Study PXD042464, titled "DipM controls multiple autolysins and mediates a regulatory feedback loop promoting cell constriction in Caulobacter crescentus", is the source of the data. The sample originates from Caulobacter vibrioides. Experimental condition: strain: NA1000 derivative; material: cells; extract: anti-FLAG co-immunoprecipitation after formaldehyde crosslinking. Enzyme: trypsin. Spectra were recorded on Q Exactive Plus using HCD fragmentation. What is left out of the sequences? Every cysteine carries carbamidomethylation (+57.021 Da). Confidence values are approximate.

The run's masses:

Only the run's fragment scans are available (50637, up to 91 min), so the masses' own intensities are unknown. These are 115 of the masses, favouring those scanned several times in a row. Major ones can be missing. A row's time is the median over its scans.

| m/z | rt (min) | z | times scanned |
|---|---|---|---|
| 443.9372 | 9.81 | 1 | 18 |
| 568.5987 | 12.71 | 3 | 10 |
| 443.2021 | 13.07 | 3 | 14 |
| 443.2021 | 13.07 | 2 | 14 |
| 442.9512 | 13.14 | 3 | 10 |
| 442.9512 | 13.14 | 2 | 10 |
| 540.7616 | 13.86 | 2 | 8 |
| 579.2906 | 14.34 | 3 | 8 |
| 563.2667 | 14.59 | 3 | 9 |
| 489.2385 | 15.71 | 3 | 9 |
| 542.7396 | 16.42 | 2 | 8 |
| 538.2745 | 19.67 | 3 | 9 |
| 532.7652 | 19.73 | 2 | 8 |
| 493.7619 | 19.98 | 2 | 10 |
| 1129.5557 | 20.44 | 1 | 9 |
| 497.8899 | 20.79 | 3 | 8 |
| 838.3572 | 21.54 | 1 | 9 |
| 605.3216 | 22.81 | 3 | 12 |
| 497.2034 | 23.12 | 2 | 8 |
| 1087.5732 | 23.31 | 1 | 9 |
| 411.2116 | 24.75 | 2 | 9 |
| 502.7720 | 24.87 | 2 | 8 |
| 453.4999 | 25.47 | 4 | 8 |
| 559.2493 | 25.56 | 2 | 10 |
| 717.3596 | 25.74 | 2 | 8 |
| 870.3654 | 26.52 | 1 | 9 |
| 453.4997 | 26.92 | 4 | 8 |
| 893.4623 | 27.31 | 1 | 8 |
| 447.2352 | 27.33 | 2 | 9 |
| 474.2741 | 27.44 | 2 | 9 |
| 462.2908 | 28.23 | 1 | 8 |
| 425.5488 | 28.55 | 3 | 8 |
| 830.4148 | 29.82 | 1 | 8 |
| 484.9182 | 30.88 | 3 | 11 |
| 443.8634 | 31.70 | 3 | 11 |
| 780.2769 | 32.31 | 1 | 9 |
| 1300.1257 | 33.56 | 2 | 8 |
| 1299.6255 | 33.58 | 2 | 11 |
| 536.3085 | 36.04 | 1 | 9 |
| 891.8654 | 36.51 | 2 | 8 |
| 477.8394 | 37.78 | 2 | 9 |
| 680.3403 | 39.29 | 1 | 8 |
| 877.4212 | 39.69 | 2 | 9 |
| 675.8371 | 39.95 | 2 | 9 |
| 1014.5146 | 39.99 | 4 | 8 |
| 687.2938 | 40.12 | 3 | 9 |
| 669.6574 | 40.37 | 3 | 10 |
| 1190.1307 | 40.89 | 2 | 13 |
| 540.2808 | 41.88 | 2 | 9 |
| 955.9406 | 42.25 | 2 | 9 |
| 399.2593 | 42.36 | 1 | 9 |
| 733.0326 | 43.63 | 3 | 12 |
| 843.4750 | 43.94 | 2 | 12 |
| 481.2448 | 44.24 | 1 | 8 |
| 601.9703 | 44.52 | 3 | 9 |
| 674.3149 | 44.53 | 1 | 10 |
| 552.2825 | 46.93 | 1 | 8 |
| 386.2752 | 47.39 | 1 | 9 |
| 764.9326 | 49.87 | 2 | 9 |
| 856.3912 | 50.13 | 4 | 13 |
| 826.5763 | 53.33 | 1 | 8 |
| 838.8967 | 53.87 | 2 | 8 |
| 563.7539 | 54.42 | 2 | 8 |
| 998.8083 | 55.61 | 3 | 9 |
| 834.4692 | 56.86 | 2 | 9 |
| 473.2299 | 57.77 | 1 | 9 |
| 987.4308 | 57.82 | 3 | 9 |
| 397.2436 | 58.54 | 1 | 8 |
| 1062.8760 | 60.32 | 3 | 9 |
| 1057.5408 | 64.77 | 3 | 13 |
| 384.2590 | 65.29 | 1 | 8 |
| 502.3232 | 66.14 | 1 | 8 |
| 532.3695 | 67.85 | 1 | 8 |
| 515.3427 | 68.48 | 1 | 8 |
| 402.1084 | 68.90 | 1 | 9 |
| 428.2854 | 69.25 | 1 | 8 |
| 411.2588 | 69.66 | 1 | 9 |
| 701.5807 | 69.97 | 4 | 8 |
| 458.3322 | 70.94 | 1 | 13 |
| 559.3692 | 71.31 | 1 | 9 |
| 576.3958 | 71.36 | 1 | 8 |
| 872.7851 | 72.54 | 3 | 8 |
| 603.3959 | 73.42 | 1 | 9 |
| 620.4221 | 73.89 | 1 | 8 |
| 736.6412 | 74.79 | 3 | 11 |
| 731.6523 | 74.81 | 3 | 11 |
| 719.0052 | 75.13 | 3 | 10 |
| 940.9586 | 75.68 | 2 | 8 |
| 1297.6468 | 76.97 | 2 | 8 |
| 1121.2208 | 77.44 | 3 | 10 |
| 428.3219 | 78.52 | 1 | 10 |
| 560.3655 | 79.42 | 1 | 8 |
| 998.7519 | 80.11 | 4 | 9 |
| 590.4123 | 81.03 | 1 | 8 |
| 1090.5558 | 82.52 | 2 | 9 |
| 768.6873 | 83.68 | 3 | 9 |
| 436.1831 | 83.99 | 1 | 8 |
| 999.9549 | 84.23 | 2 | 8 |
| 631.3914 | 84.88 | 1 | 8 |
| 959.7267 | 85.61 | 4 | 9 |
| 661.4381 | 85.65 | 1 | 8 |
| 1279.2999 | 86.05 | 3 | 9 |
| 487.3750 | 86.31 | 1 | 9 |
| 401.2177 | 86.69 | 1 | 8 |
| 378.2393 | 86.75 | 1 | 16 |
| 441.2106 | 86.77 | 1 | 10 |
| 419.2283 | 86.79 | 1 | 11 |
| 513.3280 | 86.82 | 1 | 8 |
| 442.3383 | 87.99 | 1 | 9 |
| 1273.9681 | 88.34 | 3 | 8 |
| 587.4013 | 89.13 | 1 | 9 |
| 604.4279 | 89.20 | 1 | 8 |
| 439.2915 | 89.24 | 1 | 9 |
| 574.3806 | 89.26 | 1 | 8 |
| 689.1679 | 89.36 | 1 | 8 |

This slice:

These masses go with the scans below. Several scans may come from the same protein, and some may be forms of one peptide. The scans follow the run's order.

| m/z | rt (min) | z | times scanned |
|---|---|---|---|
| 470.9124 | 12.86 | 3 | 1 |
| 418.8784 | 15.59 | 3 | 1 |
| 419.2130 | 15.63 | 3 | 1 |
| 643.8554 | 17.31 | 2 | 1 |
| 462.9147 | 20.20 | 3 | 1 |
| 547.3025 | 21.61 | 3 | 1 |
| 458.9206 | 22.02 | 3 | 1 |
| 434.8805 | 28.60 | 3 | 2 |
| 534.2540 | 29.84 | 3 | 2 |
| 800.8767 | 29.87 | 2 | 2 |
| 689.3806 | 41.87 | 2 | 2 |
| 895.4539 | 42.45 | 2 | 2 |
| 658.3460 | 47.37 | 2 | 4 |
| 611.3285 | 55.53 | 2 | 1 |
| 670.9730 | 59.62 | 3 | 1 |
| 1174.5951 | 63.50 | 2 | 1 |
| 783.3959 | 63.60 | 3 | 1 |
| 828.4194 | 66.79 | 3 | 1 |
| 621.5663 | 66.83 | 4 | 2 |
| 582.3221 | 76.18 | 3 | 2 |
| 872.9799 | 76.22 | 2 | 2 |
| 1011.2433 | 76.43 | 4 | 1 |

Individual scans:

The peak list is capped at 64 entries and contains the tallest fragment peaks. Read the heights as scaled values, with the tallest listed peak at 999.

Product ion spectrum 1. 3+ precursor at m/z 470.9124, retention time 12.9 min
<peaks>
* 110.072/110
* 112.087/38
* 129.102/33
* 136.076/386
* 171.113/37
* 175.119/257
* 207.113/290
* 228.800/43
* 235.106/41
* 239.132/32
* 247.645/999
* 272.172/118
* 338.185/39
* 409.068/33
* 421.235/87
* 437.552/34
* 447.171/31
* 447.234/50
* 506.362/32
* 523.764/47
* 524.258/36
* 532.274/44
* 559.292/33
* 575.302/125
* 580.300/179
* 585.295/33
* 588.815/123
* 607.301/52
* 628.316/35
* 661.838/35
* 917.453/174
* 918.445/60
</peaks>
Fragment annotation: 112.087 (immonium R-NH3); 136.076 (immonium Y); 175.119 (y1); 207.113 (a2); 235.106 (b2); 239.132 (y3-NH3++); 247.645 (y3++); 447.234 (y10+++); 523.764 (y8-NH3++); 532.274 (y8++); 580.300 (y9-NH3++); 588.815 (y9++); 661.838 (y10-NH3++); 917.453 (b8)
Shortlist:
#1 AYLNRPSDYRR (strong, 90%)
From: Peptidoglycan binding domain/FecR protein (CCNA_03435, A0A0H3CEX3)

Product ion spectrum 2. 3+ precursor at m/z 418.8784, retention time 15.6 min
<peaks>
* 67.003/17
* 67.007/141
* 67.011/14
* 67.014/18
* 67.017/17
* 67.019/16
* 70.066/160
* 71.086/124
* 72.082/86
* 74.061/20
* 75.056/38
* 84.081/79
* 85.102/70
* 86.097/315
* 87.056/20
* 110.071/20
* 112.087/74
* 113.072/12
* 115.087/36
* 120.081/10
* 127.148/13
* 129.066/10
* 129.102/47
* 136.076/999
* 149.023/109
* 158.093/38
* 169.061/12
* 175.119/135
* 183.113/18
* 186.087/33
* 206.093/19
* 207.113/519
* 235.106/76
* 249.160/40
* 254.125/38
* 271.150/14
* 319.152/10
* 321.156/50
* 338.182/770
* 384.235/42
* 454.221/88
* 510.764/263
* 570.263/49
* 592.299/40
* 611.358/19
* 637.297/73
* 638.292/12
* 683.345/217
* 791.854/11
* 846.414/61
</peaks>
Against scan 1, the neutral mass is about 156.10 Da lighter. Recurring here: that scan's b2 and y1. Moved by the same mass, divided by the ion's charge: scan 1's y8++ to 454.221 (y7++ here), y9++ to 510.764 (y8++ here).
Fragment annotation: 70.066 (immonium P); 86.097 (immonium L/I); 87.056 (immonium N); 112.087 (immonium R-NH3); 136.076 (immonium Y); 158.093 (y1-NH3); 175.119 (y1); 207.113 (a2); 235.106 (b2); 271.150 (internal NR); 319.152 (y5++); 321.156 (y2-NH3); 338.182 (y2); 384.235 (internal LNR); 454.221 (y7++); 510.764 (y8++); 592.299 (y9++); 637.297 (y5)
Shortlist:
#1 AYLNRPSDYR (very strong, 99%)
From: Peptidoglycan binding domain/FecR protein (CCNA_03435, A0A0H3CEX3)

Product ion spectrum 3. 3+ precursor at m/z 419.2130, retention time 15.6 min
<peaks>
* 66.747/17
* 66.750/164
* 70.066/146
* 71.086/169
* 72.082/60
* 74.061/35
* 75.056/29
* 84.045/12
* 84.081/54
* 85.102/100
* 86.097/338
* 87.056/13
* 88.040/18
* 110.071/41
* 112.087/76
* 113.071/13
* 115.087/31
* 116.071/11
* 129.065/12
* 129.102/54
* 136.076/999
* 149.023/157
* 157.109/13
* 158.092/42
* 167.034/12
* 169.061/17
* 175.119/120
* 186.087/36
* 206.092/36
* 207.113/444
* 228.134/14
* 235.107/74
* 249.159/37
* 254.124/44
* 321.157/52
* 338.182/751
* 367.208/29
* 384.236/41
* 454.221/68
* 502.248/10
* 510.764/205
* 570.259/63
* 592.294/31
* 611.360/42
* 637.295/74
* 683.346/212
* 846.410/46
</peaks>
Fragment annotation: 70.066 (immonium P); 86.097 (immonium L/I); 87.056 (immonium N); 88.040 (immonium D); 112.087 (immonium R-NH3); 136.076 (immonium Y); 157.109 (y1-H2O); 158.092 (y1-NH3); 175.119 (y1); 207.113 (a2); 228.134 (internal LN); 235.107 (b2); 321.157 (y2-NH3); 338.182 (y2); 384.236 (internal LNR); 454.221 (y7++); 502.248 (y8-NH3++); 510.764 (y8++); 592.294 (y9++); 637.295 (y5)
Shortlist:
#1 AYLNRPSDYR via the M+1 peak (very strong, 99%)
From: Peptidoglycan binding domain/FecR protein (CCNA_03435, A0A0H3CEX3)

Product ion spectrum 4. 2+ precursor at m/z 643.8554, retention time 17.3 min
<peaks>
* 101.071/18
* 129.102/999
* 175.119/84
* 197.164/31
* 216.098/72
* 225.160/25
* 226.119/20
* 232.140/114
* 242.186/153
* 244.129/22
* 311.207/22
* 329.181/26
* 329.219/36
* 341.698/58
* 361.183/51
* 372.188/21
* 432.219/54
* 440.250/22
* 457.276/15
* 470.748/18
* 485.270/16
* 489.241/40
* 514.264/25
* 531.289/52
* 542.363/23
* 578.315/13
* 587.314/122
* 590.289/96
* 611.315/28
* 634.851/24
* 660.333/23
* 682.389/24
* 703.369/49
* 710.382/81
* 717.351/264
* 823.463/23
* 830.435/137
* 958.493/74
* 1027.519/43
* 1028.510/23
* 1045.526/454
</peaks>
Fragment annotation: 101.071 (immonium Q); 175.119 (y1); 216.098 (internal SQ); 225.160 (b2-NH3); 232.140 (y2); 242.186 (b2); 311.207 (b3-H2O); 329.181 (internal SQL); 329.219 (b3); 361.183 (y3); 432.219 (y4); 440.250 (b4-NH3); 457.276 (b4); 470.748 (y9-H2O++); 514.264 (y5-NH3); 531.289 (y5); 578.315 (y11-H2O++); 587.314 (y11++); 634.851 (parent-H2O++); 660.333 (y6); 717.351 (y7); 830.435 (y8); 958.493 (y9); 1027.519 (y10-H2O); 1045.526 (y10)
Shortlist:
#1 LKSQLGEVAEGR (very strong, 99%)
From: Phospho-2-dehydro-3-deoxyheptonate aldolase (CCNA_02385, A0A0H3CBY3)

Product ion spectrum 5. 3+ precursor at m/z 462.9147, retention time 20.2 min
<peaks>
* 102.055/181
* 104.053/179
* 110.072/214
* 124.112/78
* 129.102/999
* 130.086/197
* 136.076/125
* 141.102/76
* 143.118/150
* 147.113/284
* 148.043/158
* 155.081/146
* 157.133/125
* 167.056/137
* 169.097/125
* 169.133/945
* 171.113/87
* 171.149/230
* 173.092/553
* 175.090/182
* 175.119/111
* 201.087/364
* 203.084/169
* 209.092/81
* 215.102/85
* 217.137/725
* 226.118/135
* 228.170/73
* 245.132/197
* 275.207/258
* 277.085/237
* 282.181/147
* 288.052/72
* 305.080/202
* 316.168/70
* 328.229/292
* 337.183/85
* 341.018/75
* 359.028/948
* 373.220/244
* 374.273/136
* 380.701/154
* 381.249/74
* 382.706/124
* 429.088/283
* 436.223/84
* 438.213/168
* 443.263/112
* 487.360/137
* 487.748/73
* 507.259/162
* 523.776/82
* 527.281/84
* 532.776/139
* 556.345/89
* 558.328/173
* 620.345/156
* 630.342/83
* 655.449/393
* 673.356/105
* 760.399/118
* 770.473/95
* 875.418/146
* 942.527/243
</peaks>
Fragment annotation: 102.055 (immonium E); 104.053 (immonium M); 129.102 (y1-H2O); 130.086 (y1-NH3); 147.113 (y1); 217.137 (a2); 245.132 (b2); 275.207 (y2); 282.181 (internal PAL); 316.168 (b3); 328.229 (y6++); 374.273 (y3); 381.249 (internal PALV); 487.360 (y4); 527.281 (y10-H2O++); 655.449 (y6); 770.473 (y7); 942.527 (y9)
Shortlist:
#1 IMAEGDDPALVKK (very strong, 99%)
From: Phosphoglucosamine mutase (glmM, B8GXK7)

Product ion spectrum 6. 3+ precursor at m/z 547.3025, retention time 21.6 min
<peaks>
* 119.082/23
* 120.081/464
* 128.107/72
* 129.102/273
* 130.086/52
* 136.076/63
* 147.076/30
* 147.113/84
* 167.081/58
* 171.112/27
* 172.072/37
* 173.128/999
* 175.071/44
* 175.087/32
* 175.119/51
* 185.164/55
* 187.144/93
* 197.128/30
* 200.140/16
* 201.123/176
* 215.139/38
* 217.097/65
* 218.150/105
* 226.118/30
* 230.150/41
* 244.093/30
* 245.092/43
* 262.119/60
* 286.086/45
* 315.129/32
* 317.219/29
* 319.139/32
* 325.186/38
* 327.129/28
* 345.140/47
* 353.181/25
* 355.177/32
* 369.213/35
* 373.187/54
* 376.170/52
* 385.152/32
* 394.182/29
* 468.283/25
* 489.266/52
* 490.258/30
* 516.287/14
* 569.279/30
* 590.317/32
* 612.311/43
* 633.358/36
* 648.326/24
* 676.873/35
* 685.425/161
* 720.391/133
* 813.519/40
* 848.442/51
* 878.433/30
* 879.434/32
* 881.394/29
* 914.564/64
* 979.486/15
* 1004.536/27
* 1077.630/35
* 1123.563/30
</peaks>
Fragment annotation: 129.102 (y1-H2O); 130.086 (y1-NH3); 136.076 (immonium Y); 147.076 (internal SS-CO); 147.113 (y1); 171.112 (internal AV); 173.128 (a2); 175.071 (internal SS); 200.140 (y2-H2O); 201.123 (b2); 218.150 (y2); 230.150 (internal TK); 317.219 (y3); 369.213 (internal PSLA); 468.283 (internal PSLAV); 633.358 (y12++); 676.873 (y13++); 685.425 (y7); 720.391 (y14++); 813.519 (y8); 914.564 (y9); 1077.630 (y10)
Shortlist:
#1 TVSSSTYTKPSLAVAK (very strong, 99%)
From: Uncharacterized protein (CCNA_01025, A0A0H3C5A8)

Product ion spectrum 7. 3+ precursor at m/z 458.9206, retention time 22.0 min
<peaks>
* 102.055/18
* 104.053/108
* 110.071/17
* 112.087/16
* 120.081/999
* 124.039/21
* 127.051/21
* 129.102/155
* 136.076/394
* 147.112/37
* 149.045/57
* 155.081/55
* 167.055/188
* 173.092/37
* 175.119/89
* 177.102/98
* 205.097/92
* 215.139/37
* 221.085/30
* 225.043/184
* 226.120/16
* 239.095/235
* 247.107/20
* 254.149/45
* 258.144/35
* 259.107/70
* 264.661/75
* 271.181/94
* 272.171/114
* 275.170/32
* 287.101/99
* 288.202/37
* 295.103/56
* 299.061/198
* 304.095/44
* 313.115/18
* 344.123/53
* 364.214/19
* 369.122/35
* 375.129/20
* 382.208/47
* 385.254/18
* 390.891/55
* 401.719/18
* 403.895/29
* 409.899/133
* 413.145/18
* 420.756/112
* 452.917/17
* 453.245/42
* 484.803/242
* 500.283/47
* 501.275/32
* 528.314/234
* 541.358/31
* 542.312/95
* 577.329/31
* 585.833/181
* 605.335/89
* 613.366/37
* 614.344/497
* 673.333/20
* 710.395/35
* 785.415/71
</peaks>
Fragment annotation: 112.087 (immonium R-NH3); 120.081 (immonium F); 175.119 (y1); 177.102 (a2); 205.097 (b2); 271.181 (y4++); 272.171 (y2); 364.214 (y6++); 385.254 (y3); 390.891 (y10+++); 409.899 (y11+++); 420.756 (y7++); 452.917 (parent-H2O+++); 453.245 (parent-NH3+++); 484.803 (y8++); 541.358 (y4); 542.312 (y9++); 585.833 (y10++); 605.335 (y11-H2O++); 614.344 (y11++); 710.395 (y6-NH3)
Shortlist:
#1 FGSDKIADRLPR (very strong, 99%)
From: Phospho-2-dehydro-3-deoxyheptonate aldolase (CCNA_02385, A0A0H3CBY3)

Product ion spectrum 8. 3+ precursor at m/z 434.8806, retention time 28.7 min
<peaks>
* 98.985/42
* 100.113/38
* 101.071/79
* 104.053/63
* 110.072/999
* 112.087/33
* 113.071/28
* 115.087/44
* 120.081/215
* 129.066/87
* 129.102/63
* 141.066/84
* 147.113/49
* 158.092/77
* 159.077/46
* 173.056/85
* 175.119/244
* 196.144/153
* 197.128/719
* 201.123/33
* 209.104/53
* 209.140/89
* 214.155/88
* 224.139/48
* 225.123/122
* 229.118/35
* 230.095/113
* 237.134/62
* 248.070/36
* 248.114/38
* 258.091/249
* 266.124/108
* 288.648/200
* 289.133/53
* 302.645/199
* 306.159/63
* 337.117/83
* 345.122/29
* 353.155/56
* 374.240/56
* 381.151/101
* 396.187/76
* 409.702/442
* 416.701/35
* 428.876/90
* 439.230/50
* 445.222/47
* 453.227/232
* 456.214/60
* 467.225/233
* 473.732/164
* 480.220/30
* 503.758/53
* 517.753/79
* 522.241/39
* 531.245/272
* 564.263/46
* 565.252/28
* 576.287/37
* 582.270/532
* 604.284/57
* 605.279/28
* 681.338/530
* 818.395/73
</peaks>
Fragment annotation: 101.071 (a1); 104.053 (immonium M); 110.072 (immonium H); 112.087 (immonium R-NH3); 120.081 (immonium F); 129.066 (internal GA); 158.092 (y1-NH3); 173.056 (internal DG); 175.119 (y1); 201.123 (internal LD-CO); 209.104 (internal AH); 209.140 (internal HV-CO); 214.155 (a2); 224.139 (b2-H2O); 225.123 (b2-NH3); 229.118 (internal LD); 237.134 (internal HV); 266.124 (internal GAH); 289.133 (y2-NH3); 302.645 (b6-H2O++); 306.159 (y2); 381.151 (internal DGAH); 396.187 (b4-H2O); 409.702 (y6++); 416.701 (b8-H2O++); 428.876 (parent-H2O+++); 445.222 (y7++); 453.227 (y3); 467.225 (b5-H2O); 473.732 (y8++); 522.241 (y9-H2O++); 531.245 (y9++); 564.263 (y4-H2O); 582.270 (y4); 604.284 (b6-H2O); 681.338 (y5); 818.395 (y6)
Shortlist:
#1 QLDGAHVEFMR (very strong, 99%)
From: Phospho-2-dehydro-3-deoxyheptonate aldolase (CCNA_02385, A0A0H3CBY3)

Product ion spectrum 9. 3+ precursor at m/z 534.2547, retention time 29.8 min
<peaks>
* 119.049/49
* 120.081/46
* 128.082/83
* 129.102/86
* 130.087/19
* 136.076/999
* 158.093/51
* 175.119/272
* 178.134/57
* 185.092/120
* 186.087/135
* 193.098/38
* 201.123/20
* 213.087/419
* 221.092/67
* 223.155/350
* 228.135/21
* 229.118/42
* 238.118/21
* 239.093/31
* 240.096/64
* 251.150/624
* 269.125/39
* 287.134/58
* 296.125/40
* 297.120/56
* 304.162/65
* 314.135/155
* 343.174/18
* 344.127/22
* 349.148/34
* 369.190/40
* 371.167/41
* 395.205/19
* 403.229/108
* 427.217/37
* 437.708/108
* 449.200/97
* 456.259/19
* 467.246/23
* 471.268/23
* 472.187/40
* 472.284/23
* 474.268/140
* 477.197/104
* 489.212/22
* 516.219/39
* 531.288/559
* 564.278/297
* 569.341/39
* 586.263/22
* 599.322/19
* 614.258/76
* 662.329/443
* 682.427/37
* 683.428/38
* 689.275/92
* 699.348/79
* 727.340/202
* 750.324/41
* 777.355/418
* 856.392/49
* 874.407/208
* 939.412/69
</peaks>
Fragment annotation: 136.076 (immonium Y); 158.093 (y1-NH3); 175.119 (y1); 185.092 (internal PD-CO); 201.123 (internal VE-CO); 213.087 (internal PD); 223.155 (a2); 228.135 (internal GAV); 229.118 (internal VE); 251.150 (b2); 287.134 (y2-NH3); 296.125 (internal PTD-H2O); 304.162 (y2); 314.135 (internal PTD); 344.127 (internal PDM); 403.229 (y3); 427.217 (internal LPTD); 437.708 (y8++); 456.259 (y4-H2O); 472.187 (internal PDMGA); 474.268 (y4); 477.197 (internal PTDY); 531.288 (y5); 564.278 (b5); 662.329 (y6); 689.275 (internal PTDYPD); 699.348 (a6); 727.340 (b6); 777.355 (y7); 856.392 (y8-H2O); 874.407 (y8); 939.412 (b8)
Shortlist:
#1 HLPTDYPDMGAVER (very strong, 99%)
From: Phospho-2-dehydro-3-deoxyheptonate aldolase (CCNA_02385, A0A0H3CBY3)

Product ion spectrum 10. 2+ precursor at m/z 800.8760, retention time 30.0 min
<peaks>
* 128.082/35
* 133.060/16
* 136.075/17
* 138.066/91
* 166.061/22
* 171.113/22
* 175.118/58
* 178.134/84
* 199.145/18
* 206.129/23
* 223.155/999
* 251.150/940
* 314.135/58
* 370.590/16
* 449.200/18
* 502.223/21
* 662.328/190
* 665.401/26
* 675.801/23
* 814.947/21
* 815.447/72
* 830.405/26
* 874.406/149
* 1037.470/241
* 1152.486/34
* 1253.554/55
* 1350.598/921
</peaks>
The same neutral mass as scan 9, at another charge and at about the same time. Shared peaks include scan 9's b2, y1, y6 and y8.
Fragment annotation: 136.075 (immonium Y); 171.113 (internal AV); 175.118 (y1); 223.155 (a2); 251.150 (b2); 314.135 (internal PTD); 662.328 (y6); 675.801 (y12++); 874.406 (y8); 1037.470 (y9); 1152.486 (y10); 1253.554 (y11); 1350.598 (y12)
Shortlist:
#1 HLPTDYPDMGAVER (very strong, 99%)
From: Phospho-2-dehydro-3-deoxyheptonate aldolase (CCNA_02385, A0A0H3CBY3)

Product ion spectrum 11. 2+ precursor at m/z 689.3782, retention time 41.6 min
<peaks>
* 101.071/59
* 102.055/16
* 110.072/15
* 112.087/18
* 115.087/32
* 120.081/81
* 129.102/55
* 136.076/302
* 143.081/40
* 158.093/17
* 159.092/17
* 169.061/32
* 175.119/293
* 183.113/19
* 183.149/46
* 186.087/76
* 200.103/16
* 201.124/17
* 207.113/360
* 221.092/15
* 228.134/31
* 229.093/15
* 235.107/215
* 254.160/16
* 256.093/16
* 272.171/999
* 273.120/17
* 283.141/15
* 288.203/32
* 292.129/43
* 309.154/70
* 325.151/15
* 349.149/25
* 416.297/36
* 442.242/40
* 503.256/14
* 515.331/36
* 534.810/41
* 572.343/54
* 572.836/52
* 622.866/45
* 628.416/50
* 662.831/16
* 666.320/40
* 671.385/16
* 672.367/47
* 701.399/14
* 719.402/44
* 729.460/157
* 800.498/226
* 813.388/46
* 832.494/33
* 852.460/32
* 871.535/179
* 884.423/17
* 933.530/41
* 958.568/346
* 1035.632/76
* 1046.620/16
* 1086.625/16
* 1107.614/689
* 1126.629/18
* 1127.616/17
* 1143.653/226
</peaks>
Fragment annotation: 101.071 (immonium Q); 112.087 (immonium R-NH3); 115.087 (internal AA-CO); 136.076 (immonium Y); 143.081 (internal AA); 158.093 (y1-NH3); 175.119 (y1); 186.087 (internal GQ); 207.113 (a2); 221.092 (internal YG); 228.134 (internal LN); 235.107 (b2); 273.120 (internal GQS); 288.203 (y2); 292.129 (b3); 349.149 (internal YGQ); 515.331 (y4); 534.810 (y10-H2O++); 628.416 (y5); 729.460 (y6); 800.498 (y7); 871.535 (y8); 958.568 (y9); 1086.625 (y10); 1126.629 (y11-NH3); 1143.653 (y11)
Shortlist:
#1 AYGQSAATLNLLR (very strong, 99%)
From: Phospho-2-dehydro-3-deoxyheptonate aldolase (CCNA_02385, A0A0H3CBY3)

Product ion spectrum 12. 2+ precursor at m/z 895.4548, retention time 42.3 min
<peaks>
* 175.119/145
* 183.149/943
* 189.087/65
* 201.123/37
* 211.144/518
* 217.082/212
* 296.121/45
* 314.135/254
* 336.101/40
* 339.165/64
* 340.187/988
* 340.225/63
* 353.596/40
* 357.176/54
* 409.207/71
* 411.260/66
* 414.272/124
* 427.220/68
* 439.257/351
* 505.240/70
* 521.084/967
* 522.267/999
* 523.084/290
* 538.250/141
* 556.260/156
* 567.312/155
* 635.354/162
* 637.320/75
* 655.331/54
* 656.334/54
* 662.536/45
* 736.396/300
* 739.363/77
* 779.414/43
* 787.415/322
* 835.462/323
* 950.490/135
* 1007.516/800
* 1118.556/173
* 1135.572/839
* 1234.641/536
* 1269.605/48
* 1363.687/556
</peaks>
Fragment annotation: 175.119 (y1); 183.149 (internal PI-CO); 189.087 (a2); 201.123 (internal VT); 211.144 (internal PI); 217.082 (b2); 296.121 (b3-H2O); 314.135 (b3); 339.165 (internal EVQ-H2O); 340.187 (internal EPI); 357.176 (internal EVQ); 409.207 (b4-H2O); 411.260 (internal VTLP); 427.220 (b4); 439.257 (internal PIEV); 505.240 (y4-NH3); 522.267 (y4); 538.250 (b5-H2O); 556.260 (b5); 567.312 (internal PIEVQ); 635.354 (y5); 637.320 (b6-H2O); 655.331 (b6); 736.396 (y6); 787.415 (y14++); 835.462 (y7); 950.490 (y8); 1007.516 (y9); 1118.556 (y10-NH3); 1135.572 (y10); 1234.641 (y11); 1363.687 (y12)
Shortlist:
#1 SEPIEVQGDVTLPSYR (very strong, 99%)
From: Phospho-2-dehydro-3-deoxyheptonate aldolase (CCNA_02385, A0A0H3CBY3)

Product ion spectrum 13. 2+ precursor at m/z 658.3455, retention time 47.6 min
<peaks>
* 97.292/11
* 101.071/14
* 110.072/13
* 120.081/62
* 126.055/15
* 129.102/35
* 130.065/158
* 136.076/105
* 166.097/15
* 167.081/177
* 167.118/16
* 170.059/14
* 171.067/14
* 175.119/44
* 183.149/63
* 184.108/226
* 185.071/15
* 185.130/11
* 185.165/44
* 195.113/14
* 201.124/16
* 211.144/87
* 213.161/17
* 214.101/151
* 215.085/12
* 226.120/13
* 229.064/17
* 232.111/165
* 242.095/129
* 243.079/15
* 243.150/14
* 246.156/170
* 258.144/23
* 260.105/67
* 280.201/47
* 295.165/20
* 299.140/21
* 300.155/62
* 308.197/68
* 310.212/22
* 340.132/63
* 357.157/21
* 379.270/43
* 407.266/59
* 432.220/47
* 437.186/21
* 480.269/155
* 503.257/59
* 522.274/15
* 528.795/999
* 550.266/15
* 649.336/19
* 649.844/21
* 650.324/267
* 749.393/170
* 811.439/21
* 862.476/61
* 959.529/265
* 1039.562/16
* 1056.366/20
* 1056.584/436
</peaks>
Fragment annotation: 101.071 (a1); 120.081 (immonium F); 167.118 (internal PP-CO); 175.119 (y1); 183.149 (internal PL-CO); 185.165 (internal LV-CO); 195.113 (internal PP); 211.144 (internal PL); 213.161 (internal LV); 232.111 (a2); 242.095 (b2-H2O); 243.079 (b2-NH3); 246.156 (y2); 260.105 (b2); 308.197 (internal PPL); 310.212 (internal PLV); 340.132 (b3-NH3); 357.157 (b3); 407.266 (internal PPLV); 432.220 (y4); 437.186 (b4-NH3); 480.269 (y9++); 503.257 (y5); 528.795 (y10++); 550.266 (b5-NH3); 649.336 (parent-H2O++); 650.324 (y6); 749.393 (y7); 862.476 (y8); 959.529 (y9); 1039.562 (y10-NH3); 1056.584 (y10)
Shortlist:
#1 QMPPLVFAGEAR (very strong, 99%)
From: Phospho-2-dehydro-3-deoxyheptonate aldolase (CCNA_02385, A0A0H3CBY3)

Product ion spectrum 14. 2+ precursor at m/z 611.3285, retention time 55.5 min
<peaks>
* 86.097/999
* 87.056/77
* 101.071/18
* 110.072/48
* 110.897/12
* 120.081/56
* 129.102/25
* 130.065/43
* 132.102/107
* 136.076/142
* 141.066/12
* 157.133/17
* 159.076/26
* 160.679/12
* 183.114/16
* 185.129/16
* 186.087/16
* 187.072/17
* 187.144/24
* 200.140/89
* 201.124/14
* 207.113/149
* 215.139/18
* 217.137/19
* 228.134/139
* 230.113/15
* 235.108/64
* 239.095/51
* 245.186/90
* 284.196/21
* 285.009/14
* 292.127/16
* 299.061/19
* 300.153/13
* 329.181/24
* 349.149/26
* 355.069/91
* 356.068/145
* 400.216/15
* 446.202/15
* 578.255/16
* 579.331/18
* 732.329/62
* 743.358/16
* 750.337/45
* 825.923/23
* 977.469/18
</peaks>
Relative to scan 11, this peptide measures about 156.10 Da lighter. Recurring here: scan 11's b2 and b3. Shifted by that mass: that scan's y2 to 132.102 (y1 here).
Fragment annotation: 86.097 (immonium L/I); 87.056 (immonium N); 101.071 (immonium Q); 132.102 (y1); 136.076 (immonium Y); 141.066 (internal SA-H2O); 159.076 (internal SA); 186.087 (internal GQ); 187.144 (internal TL-CO); 200.140 (internal LN-CO); 207.113 (a2); 215.139 (internal TL); 228.134 (internal LN); 230.113 (internal SAA); 235.108 (b2); 245.186 (y2); 292.127 (b3); 329.181 (internal TLN); 349.149 (internal YGQ); 400.216 (internal ATLN); 578.255 (b6); 732.329 (b8-H2O); 750.337 (b8); 977.469 (b10)
Shortlist:
#1 AYGQSAATLNLL (very strong, 99%)
From: Phospho-2-dehydro-3-deoxyheptonate aldolase (CCNA_02385, A0A0H3CBY3)

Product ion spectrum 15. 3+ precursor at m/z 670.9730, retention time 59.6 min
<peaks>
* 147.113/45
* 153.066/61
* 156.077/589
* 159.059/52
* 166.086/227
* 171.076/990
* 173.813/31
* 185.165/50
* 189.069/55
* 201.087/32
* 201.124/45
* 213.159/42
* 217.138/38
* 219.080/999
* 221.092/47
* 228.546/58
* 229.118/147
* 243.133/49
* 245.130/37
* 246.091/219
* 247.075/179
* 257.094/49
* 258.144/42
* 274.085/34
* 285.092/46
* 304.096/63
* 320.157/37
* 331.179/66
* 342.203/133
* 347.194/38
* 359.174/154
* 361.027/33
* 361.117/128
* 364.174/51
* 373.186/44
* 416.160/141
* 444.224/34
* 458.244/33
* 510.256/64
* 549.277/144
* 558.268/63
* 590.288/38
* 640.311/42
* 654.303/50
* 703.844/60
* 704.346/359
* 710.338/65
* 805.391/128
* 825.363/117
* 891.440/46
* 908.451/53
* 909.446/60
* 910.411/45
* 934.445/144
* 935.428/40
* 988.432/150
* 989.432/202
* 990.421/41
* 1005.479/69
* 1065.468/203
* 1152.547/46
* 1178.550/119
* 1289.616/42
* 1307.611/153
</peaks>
Fragment annotation: 156.077 (y1); 185.165 (internal LV-CO); 189.069 (internal MG); 201.124 (internal VE-CO); 213.159 (internal LV); 217.138 (internal ML-CO); 219.080 (a2); 229.118 (internal VE); 243.133 (internal EL); 245.130 (internal ML); 246.091 (internal MGG); 247.075 (b2); 304.096 (b3); 342.203 (internal LVE); 359.174 (internal GGML); 361.117 (b4); 364.174 (y3); 549.277 (internal PKDAH); 654.303 (y11++); 703.844 (y12++); 704.346 (y6); 805.391 (y7); 934.445 (y8); 1065.468 (y9); 1178.550 (y10); 1289.616 (y11-H2O); 1307.611 (y11)
Shortlist:
#1 DMGGMLVELMETPKDAHH (very strong, 99%)
From: Methylmalonyl CoA epimerase (CCNA_02011, A0A0H3C7Z1)
Further peaks fit a co-eluting peptide: FKDIFQEIYDAEYAEK/3 at m/z 670.32, with 147.113 (y1); 347.194 (y3); 510.256 (y4); 710.338 (y6); 825.363 (y7); 908.451 (b7); 988.432 (y8)

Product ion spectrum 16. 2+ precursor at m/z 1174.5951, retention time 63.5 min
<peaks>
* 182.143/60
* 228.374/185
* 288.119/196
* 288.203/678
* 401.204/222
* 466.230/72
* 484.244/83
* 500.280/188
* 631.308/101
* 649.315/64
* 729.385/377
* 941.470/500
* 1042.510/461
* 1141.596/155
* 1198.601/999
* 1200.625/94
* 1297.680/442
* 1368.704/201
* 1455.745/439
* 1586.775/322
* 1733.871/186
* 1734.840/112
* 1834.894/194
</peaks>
Fragment annotation: 288.119 (internal SEA); 288.203 (y2); 401.204 (b4); 500.280 (y4); 729.385 (y6); 941.470 (y8); 1042.510 (y9); 1141.596 (y10); 1198.601 (y11); 1297.680 (y12); 1368.704 (y13); 1455.745 (y14); 1586.775 (y15); 1733.871 (y16); 1834.894 (y17)
Shortlist:
#1 ISEALTFMSAVGVTPDTQPDLR (very strong, 99%)
From: Phospho-2-dehydro-3-deoxyheptonate aldolase (CCNA_02385, A0A0H3CBY3)

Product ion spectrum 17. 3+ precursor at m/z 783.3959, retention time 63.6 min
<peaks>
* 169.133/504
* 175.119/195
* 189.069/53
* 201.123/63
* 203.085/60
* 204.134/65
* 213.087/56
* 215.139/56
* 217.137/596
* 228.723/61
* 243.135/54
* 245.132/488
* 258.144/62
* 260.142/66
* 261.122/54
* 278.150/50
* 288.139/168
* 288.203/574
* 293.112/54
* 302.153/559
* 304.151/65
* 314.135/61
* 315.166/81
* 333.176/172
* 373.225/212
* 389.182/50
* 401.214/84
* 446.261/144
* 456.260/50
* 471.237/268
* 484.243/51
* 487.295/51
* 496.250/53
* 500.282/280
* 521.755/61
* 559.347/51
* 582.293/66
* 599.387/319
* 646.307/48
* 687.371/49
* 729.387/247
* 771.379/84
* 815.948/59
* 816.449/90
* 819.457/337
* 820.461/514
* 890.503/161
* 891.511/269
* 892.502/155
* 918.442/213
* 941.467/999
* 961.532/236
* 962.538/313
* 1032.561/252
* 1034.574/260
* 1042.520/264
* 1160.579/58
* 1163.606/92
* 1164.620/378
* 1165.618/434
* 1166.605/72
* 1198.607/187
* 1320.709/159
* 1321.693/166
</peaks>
The same neutral mass as scan 16, in a different charge state and at about the same time. Shared peaks include scan 16's y2, y4, y6, y8, y9 and y11.
Fragment annotation: 175.119 (y1); 201.123 (b2); 258.144 (internal SAV); 288.203 (y2); 314.135 (internal TPD); 315.166 (internal SAVG); 389.182 (internal MSAV); 471.237 (y8++); 500.282 (y4); 729.387 (y6); 941.467 (y8); 1042.520 (y9); 1198.607 (y11)
Shortlist:
#1 ISEALTFMSAVGVTPDTQPDLR (strong, 90%)
From: Phospho-2-dehydro-3-deoxyheptonate aldolase (CCNA_02385, A0A0H3CBY3)
Further peaks fit a co-eluting peptide: LMGVMAAAPYLLEGK/2 at m/z 782.42, with 204.134 (y2); 245.132 (b2); 302.153 (b3); 333.176 (y3); 446.261 (y4); 559.347 (y5); 819.457 (y7); 890.503 (y8); 961.532 (y9); 1163.606 (y11)

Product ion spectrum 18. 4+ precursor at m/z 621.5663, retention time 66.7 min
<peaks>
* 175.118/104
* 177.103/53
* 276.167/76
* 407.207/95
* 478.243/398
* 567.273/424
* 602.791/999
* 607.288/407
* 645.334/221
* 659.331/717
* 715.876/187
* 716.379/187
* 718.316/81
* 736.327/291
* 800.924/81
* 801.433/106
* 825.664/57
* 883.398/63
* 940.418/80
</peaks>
Fragment annotation: 175.118 (y1); 276.167 (y2); 407.207 (y3); 478.243 (y4); 567.273 (b9++); 602.791 (b10++); 607.288 (y5); 659.331 (b11++); 715.876 (b12++); 716.379 (b12++ iso1); 718.316 (y6-H2O); 736.327 (y6); 800.924 (b14++); 801.433 (b14++ iso1); 883.398 (y7); 940.418 (y8)
Shortlist:
#1 RVEFFTSHEALLLGFEEAMTR (very strong, 99%)
From: Phospho-2-dehydro-3-deoxyheptonate aldolase (CCNA_02385, A0A0H3CBY3)

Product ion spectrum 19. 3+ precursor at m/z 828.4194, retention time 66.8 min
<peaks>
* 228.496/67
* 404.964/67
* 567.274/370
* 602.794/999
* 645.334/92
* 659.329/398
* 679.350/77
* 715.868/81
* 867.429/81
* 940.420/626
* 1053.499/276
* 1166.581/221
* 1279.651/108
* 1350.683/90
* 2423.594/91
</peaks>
Same neutral mass as scan 18, in a different charge state and at about the same time. Recurring here: that scan's b9++, b10++, b11++, b12++ and y8.
Fragment annotation: 567.274 (b9++); 602.794 (b10++); 659.329 (b11++); 679.350 (b5); 715.868 (b12++); 867.429 (b7); 940.420 (y8); 1053.499 (y9); 1166.581 (y10); 1279.651 (y11); 1350.683 (y12)
Shortlist:
#1 RVEFFTSHEALLLGFEEAMTR (strong, 90%)
From: Phospho-2-dehydro-3-deoxyheptonate aldolase (CCNA_02385, A0A0H3CBY3)

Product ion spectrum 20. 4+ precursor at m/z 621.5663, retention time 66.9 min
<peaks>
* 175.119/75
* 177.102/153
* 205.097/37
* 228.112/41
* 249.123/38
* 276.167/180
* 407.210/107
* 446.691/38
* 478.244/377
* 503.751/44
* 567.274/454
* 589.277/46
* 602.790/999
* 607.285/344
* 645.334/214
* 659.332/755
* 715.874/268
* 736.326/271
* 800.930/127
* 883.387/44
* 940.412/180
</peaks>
Same precursor as scan 18 and at about the same time. The peaks in common include scan 18's b14++, y1, y2, y3, y4, y5, y6 and y8.
Fragment annotation: 175.119 (y1); 177.102 (internal GF-CO); 205.097 (internal GF); 249.123 (internal FT); 276.167 (y2); 407.210 (y3); 478.244 (y4); 567.274 (b9++); 589.277 (y5-H2O); 602.790 (b10++); 607.285 (y5); 659.332 (b11++); 715.874 (b12++); 736.326 (y6); 800.930 (b14++); 940.412 (y8)
Shortlist:
#1 RVEFFTSHEALLLGFEEAMTR (very strong, 99%)
From: Phospho-2-dehydro-3-deoxyheptonate aldolase (CCNA_02385, A0A0H3CBY3)

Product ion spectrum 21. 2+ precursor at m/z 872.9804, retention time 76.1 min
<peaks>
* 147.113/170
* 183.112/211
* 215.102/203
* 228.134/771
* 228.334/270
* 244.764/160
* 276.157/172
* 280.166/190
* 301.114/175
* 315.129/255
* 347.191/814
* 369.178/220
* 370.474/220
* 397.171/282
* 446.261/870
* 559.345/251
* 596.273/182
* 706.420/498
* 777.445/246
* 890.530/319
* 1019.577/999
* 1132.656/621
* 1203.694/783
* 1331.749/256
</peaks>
Fragment annotation: 147.113 (y1); 228.134 (b2); 276.157 (y2); 301.114 (internal NGE); 315.129 (internal GEQ); 347.191 (y3); 397.171 (b4-NH3); 446.261 (y4); 559.345 (y5); 596.273 (b6-NH3); 706.420 (y6); 777.445 (y7); 890.530 (y8); 1019.577 (y9); 1132.656 (y10); 1203.694 (y11); 1331.749 (y12)
Shortlist:
#1 LNGEQALELAFLVAEK (very strong, 99%)
From: Phospho-2-dehydro-3-deoxyheptonate aldolase (CCNA_02385, A0A0H3CBY3)

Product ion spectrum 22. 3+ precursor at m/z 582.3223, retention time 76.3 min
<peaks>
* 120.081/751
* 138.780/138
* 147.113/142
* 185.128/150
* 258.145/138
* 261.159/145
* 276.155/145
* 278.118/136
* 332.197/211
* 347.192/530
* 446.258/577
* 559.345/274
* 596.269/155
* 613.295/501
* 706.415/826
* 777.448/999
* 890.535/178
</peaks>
Same neutral mass as scan 21, at another charge and at about the same time. The peaks in common include scan 21's y1, y2, y3, y4, y5, y6, y7 and y8.
Fragment annotation: 120.081 (immonium F); 147.113 (y1); 185.128 (internal AL); 258.145 (y2-H2O); 261.159 (internal FL); 276.155 (y2); 332.197 (internal LAF); 347.192 (y3); 446.258 (y4); 559.345 (y5); 596.269 (b6-NH3); 613.295 (b6); 706.415 (y6); 777.448 (y7); 890.535 (y8)
Shortlist:
#1 LNGEQALELAFLVAEK (very strong, 99%)
From: Phospho-2-dehydro-3-deoxyheptonate aldolase (CCNA_02385, A0A0H3CBY3)

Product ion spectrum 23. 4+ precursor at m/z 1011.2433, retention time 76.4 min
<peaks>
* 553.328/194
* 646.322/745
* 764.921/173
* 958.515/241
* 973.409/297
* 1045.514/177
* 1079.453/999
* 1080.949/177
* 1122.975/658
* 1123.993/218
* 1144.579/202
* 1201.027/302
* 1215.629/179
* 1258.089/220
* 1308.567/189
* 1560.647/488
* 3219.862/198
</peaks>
Fragment annotation: 553.328 (b6); 646.322 (y6); 958.515 (b9); 973.409 (y18++); 1079.453 (y20++); 1122.975 (y21++); 1201.027 (y23++); 1215.629 (b12); 1560.647 (y14)
Shortlist:
#1 VAPTALYELGAEVITLGVSPDGTNINEECGSTHPEAMAK (weak, 60%)
From: Phosphoglucosamine mutase (glmM, B8GXK7), if the peptide is right

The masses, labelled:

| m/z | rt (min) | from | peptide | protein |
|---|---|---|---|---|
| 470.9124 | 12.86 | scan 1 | AYLNRPSDYRR | Peptidoglycan binding domain/FecR protein (A0A0H3CEX3) |
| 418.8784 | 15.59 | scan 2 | AYLNRPSDYR | Peptidoglycan binding domain/FecR protein (A0A0H3CEX3) |
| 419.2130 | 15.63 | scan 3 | AYLNRPSDYR via the M+1 peak | Peptidoglycan binding domain/FecR protein (A0A0H3CEX3) |
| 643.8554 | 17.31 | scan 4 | LKSQLGEVAEGR | Phospho-2-dehydro-3-deoxyheptonate aldolase (A0A0H3CBY3) |
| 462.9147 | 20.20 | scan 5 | IMAEGDDPALVKK | glmM |
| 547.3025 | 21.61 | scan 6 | TVSSSTYTKPSLAVAK | Uncharacterized protein (A0A0H3C5A8) |
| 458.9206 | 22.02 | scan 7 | FGSDKIADRLPR | Phospho-2-dehydro-3-deoxyheptonate aldolase (A0A0H3CBY3) |
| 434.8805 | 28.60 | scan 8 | QLDGAHVEFMR | Phospho-2-dehydro-3-deoxyheptonate aldolase (A0A0H3CBY3) |
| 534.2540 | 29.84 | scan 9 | HLPTDYPDMGAVER | Phospho-2-dehydro-3-deoxyheptonate aldolase (A0A0H3CBY3) |
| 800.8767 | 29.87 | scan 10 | HLPTDYPDMGAVER | Phospho-2-dehydro-3-deoxyheptonate aldolase (A0A0H3CBY3) |
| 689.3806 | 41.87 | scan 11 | AYGQSAATLNLLR | Phospho-2-dehydro-3-deoxyheptonate aldolase (A0A0H3CBY3) |
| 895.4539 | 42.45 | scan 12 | SEPIEVQGDVTLPSYR | Phospho-2-dehydro-3-deoxyheptonate aldolase (A0A0H3CBY3) |
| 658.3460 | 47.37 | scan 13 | QMPPLVFAGEAR | Phospho-2-dehydro-3-deoxyheptonate aldolase (A0A0H3CBY3) |
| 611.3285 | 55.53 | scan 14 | AYGQSAATLNLL | Phospho-2-dehydro-3-deoxyheptonate aldolase (A0A0H3CBY3) |
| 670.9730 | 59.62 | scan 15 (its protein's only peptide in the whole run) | DMGGMLVELMETPKDAHH | Methylmalonyl CoA epimerase (A0A0H3C7Z1) (rests on one peptide) |
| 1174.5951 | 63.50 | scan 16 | ISEALTFMSAVGVTPDTQPDLR | Phospho-2-dehydro-3-deoxyheptonate aldolase (A0A0H3CBY3) |
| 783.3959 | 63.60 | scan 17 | ISEALTFMSAVGVTPDTQPDLR | Phospho-2-dehydro-3-deoxyheptonate aldolase (A0A0H3CBY3) |
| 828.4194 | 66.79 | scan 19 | RVEFFTSHEALLLGFEEAMTR | Phospho-2-dehydro-3-deoxyheptonate aldolase (A0A0H3CBY3) |
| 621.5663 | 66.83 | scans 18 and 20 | RVEFFTSHEALLLGFEEAMTR | Phospho-2-dehydro-3-deoxyheptonate aldolase (A0A0H3CBY3) |
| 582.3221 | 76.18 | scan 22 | LNGEQALELAFLVAEK | Phospho-2-dehydro-3-deoxyheptonate aldolase (A0A0H3CBY3) |
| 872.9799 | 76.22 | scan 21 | LNGEQALELAFLVAEK | Phospho-2-dehydro-3-deoxyheptonate aldolase (A0A0H3CBY3) |
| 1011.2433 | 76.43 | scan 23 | VAPTALYELGAEVITLGVSPDGTNINEECGSTHPEAMAK (uncertain) | glmM, if the peptide is right |

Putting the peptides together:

- Scans 1, 2 and 3: 2 peptides of Peptidoglycan binding domain/FecR protein (CCNA_03435, A0A0H3CEX3). These scans cover residues 59-69 of its 457 residues.
- Scans 4, 7, 8, 9, 10, 11, 12, 13, 14, 16, 17, 18, 19, 20, 21 and 22: 11 peptides of Phospho-2-dehydro-3-deoxyheptonate aldolase (CCNA_02385, A0A0H3CBY3). These scans cover residues 17-30, 37-48, 50-61, 119-134, 158-170, 207-249, 273-283, 324-335 and 430-445 of its 459 residues.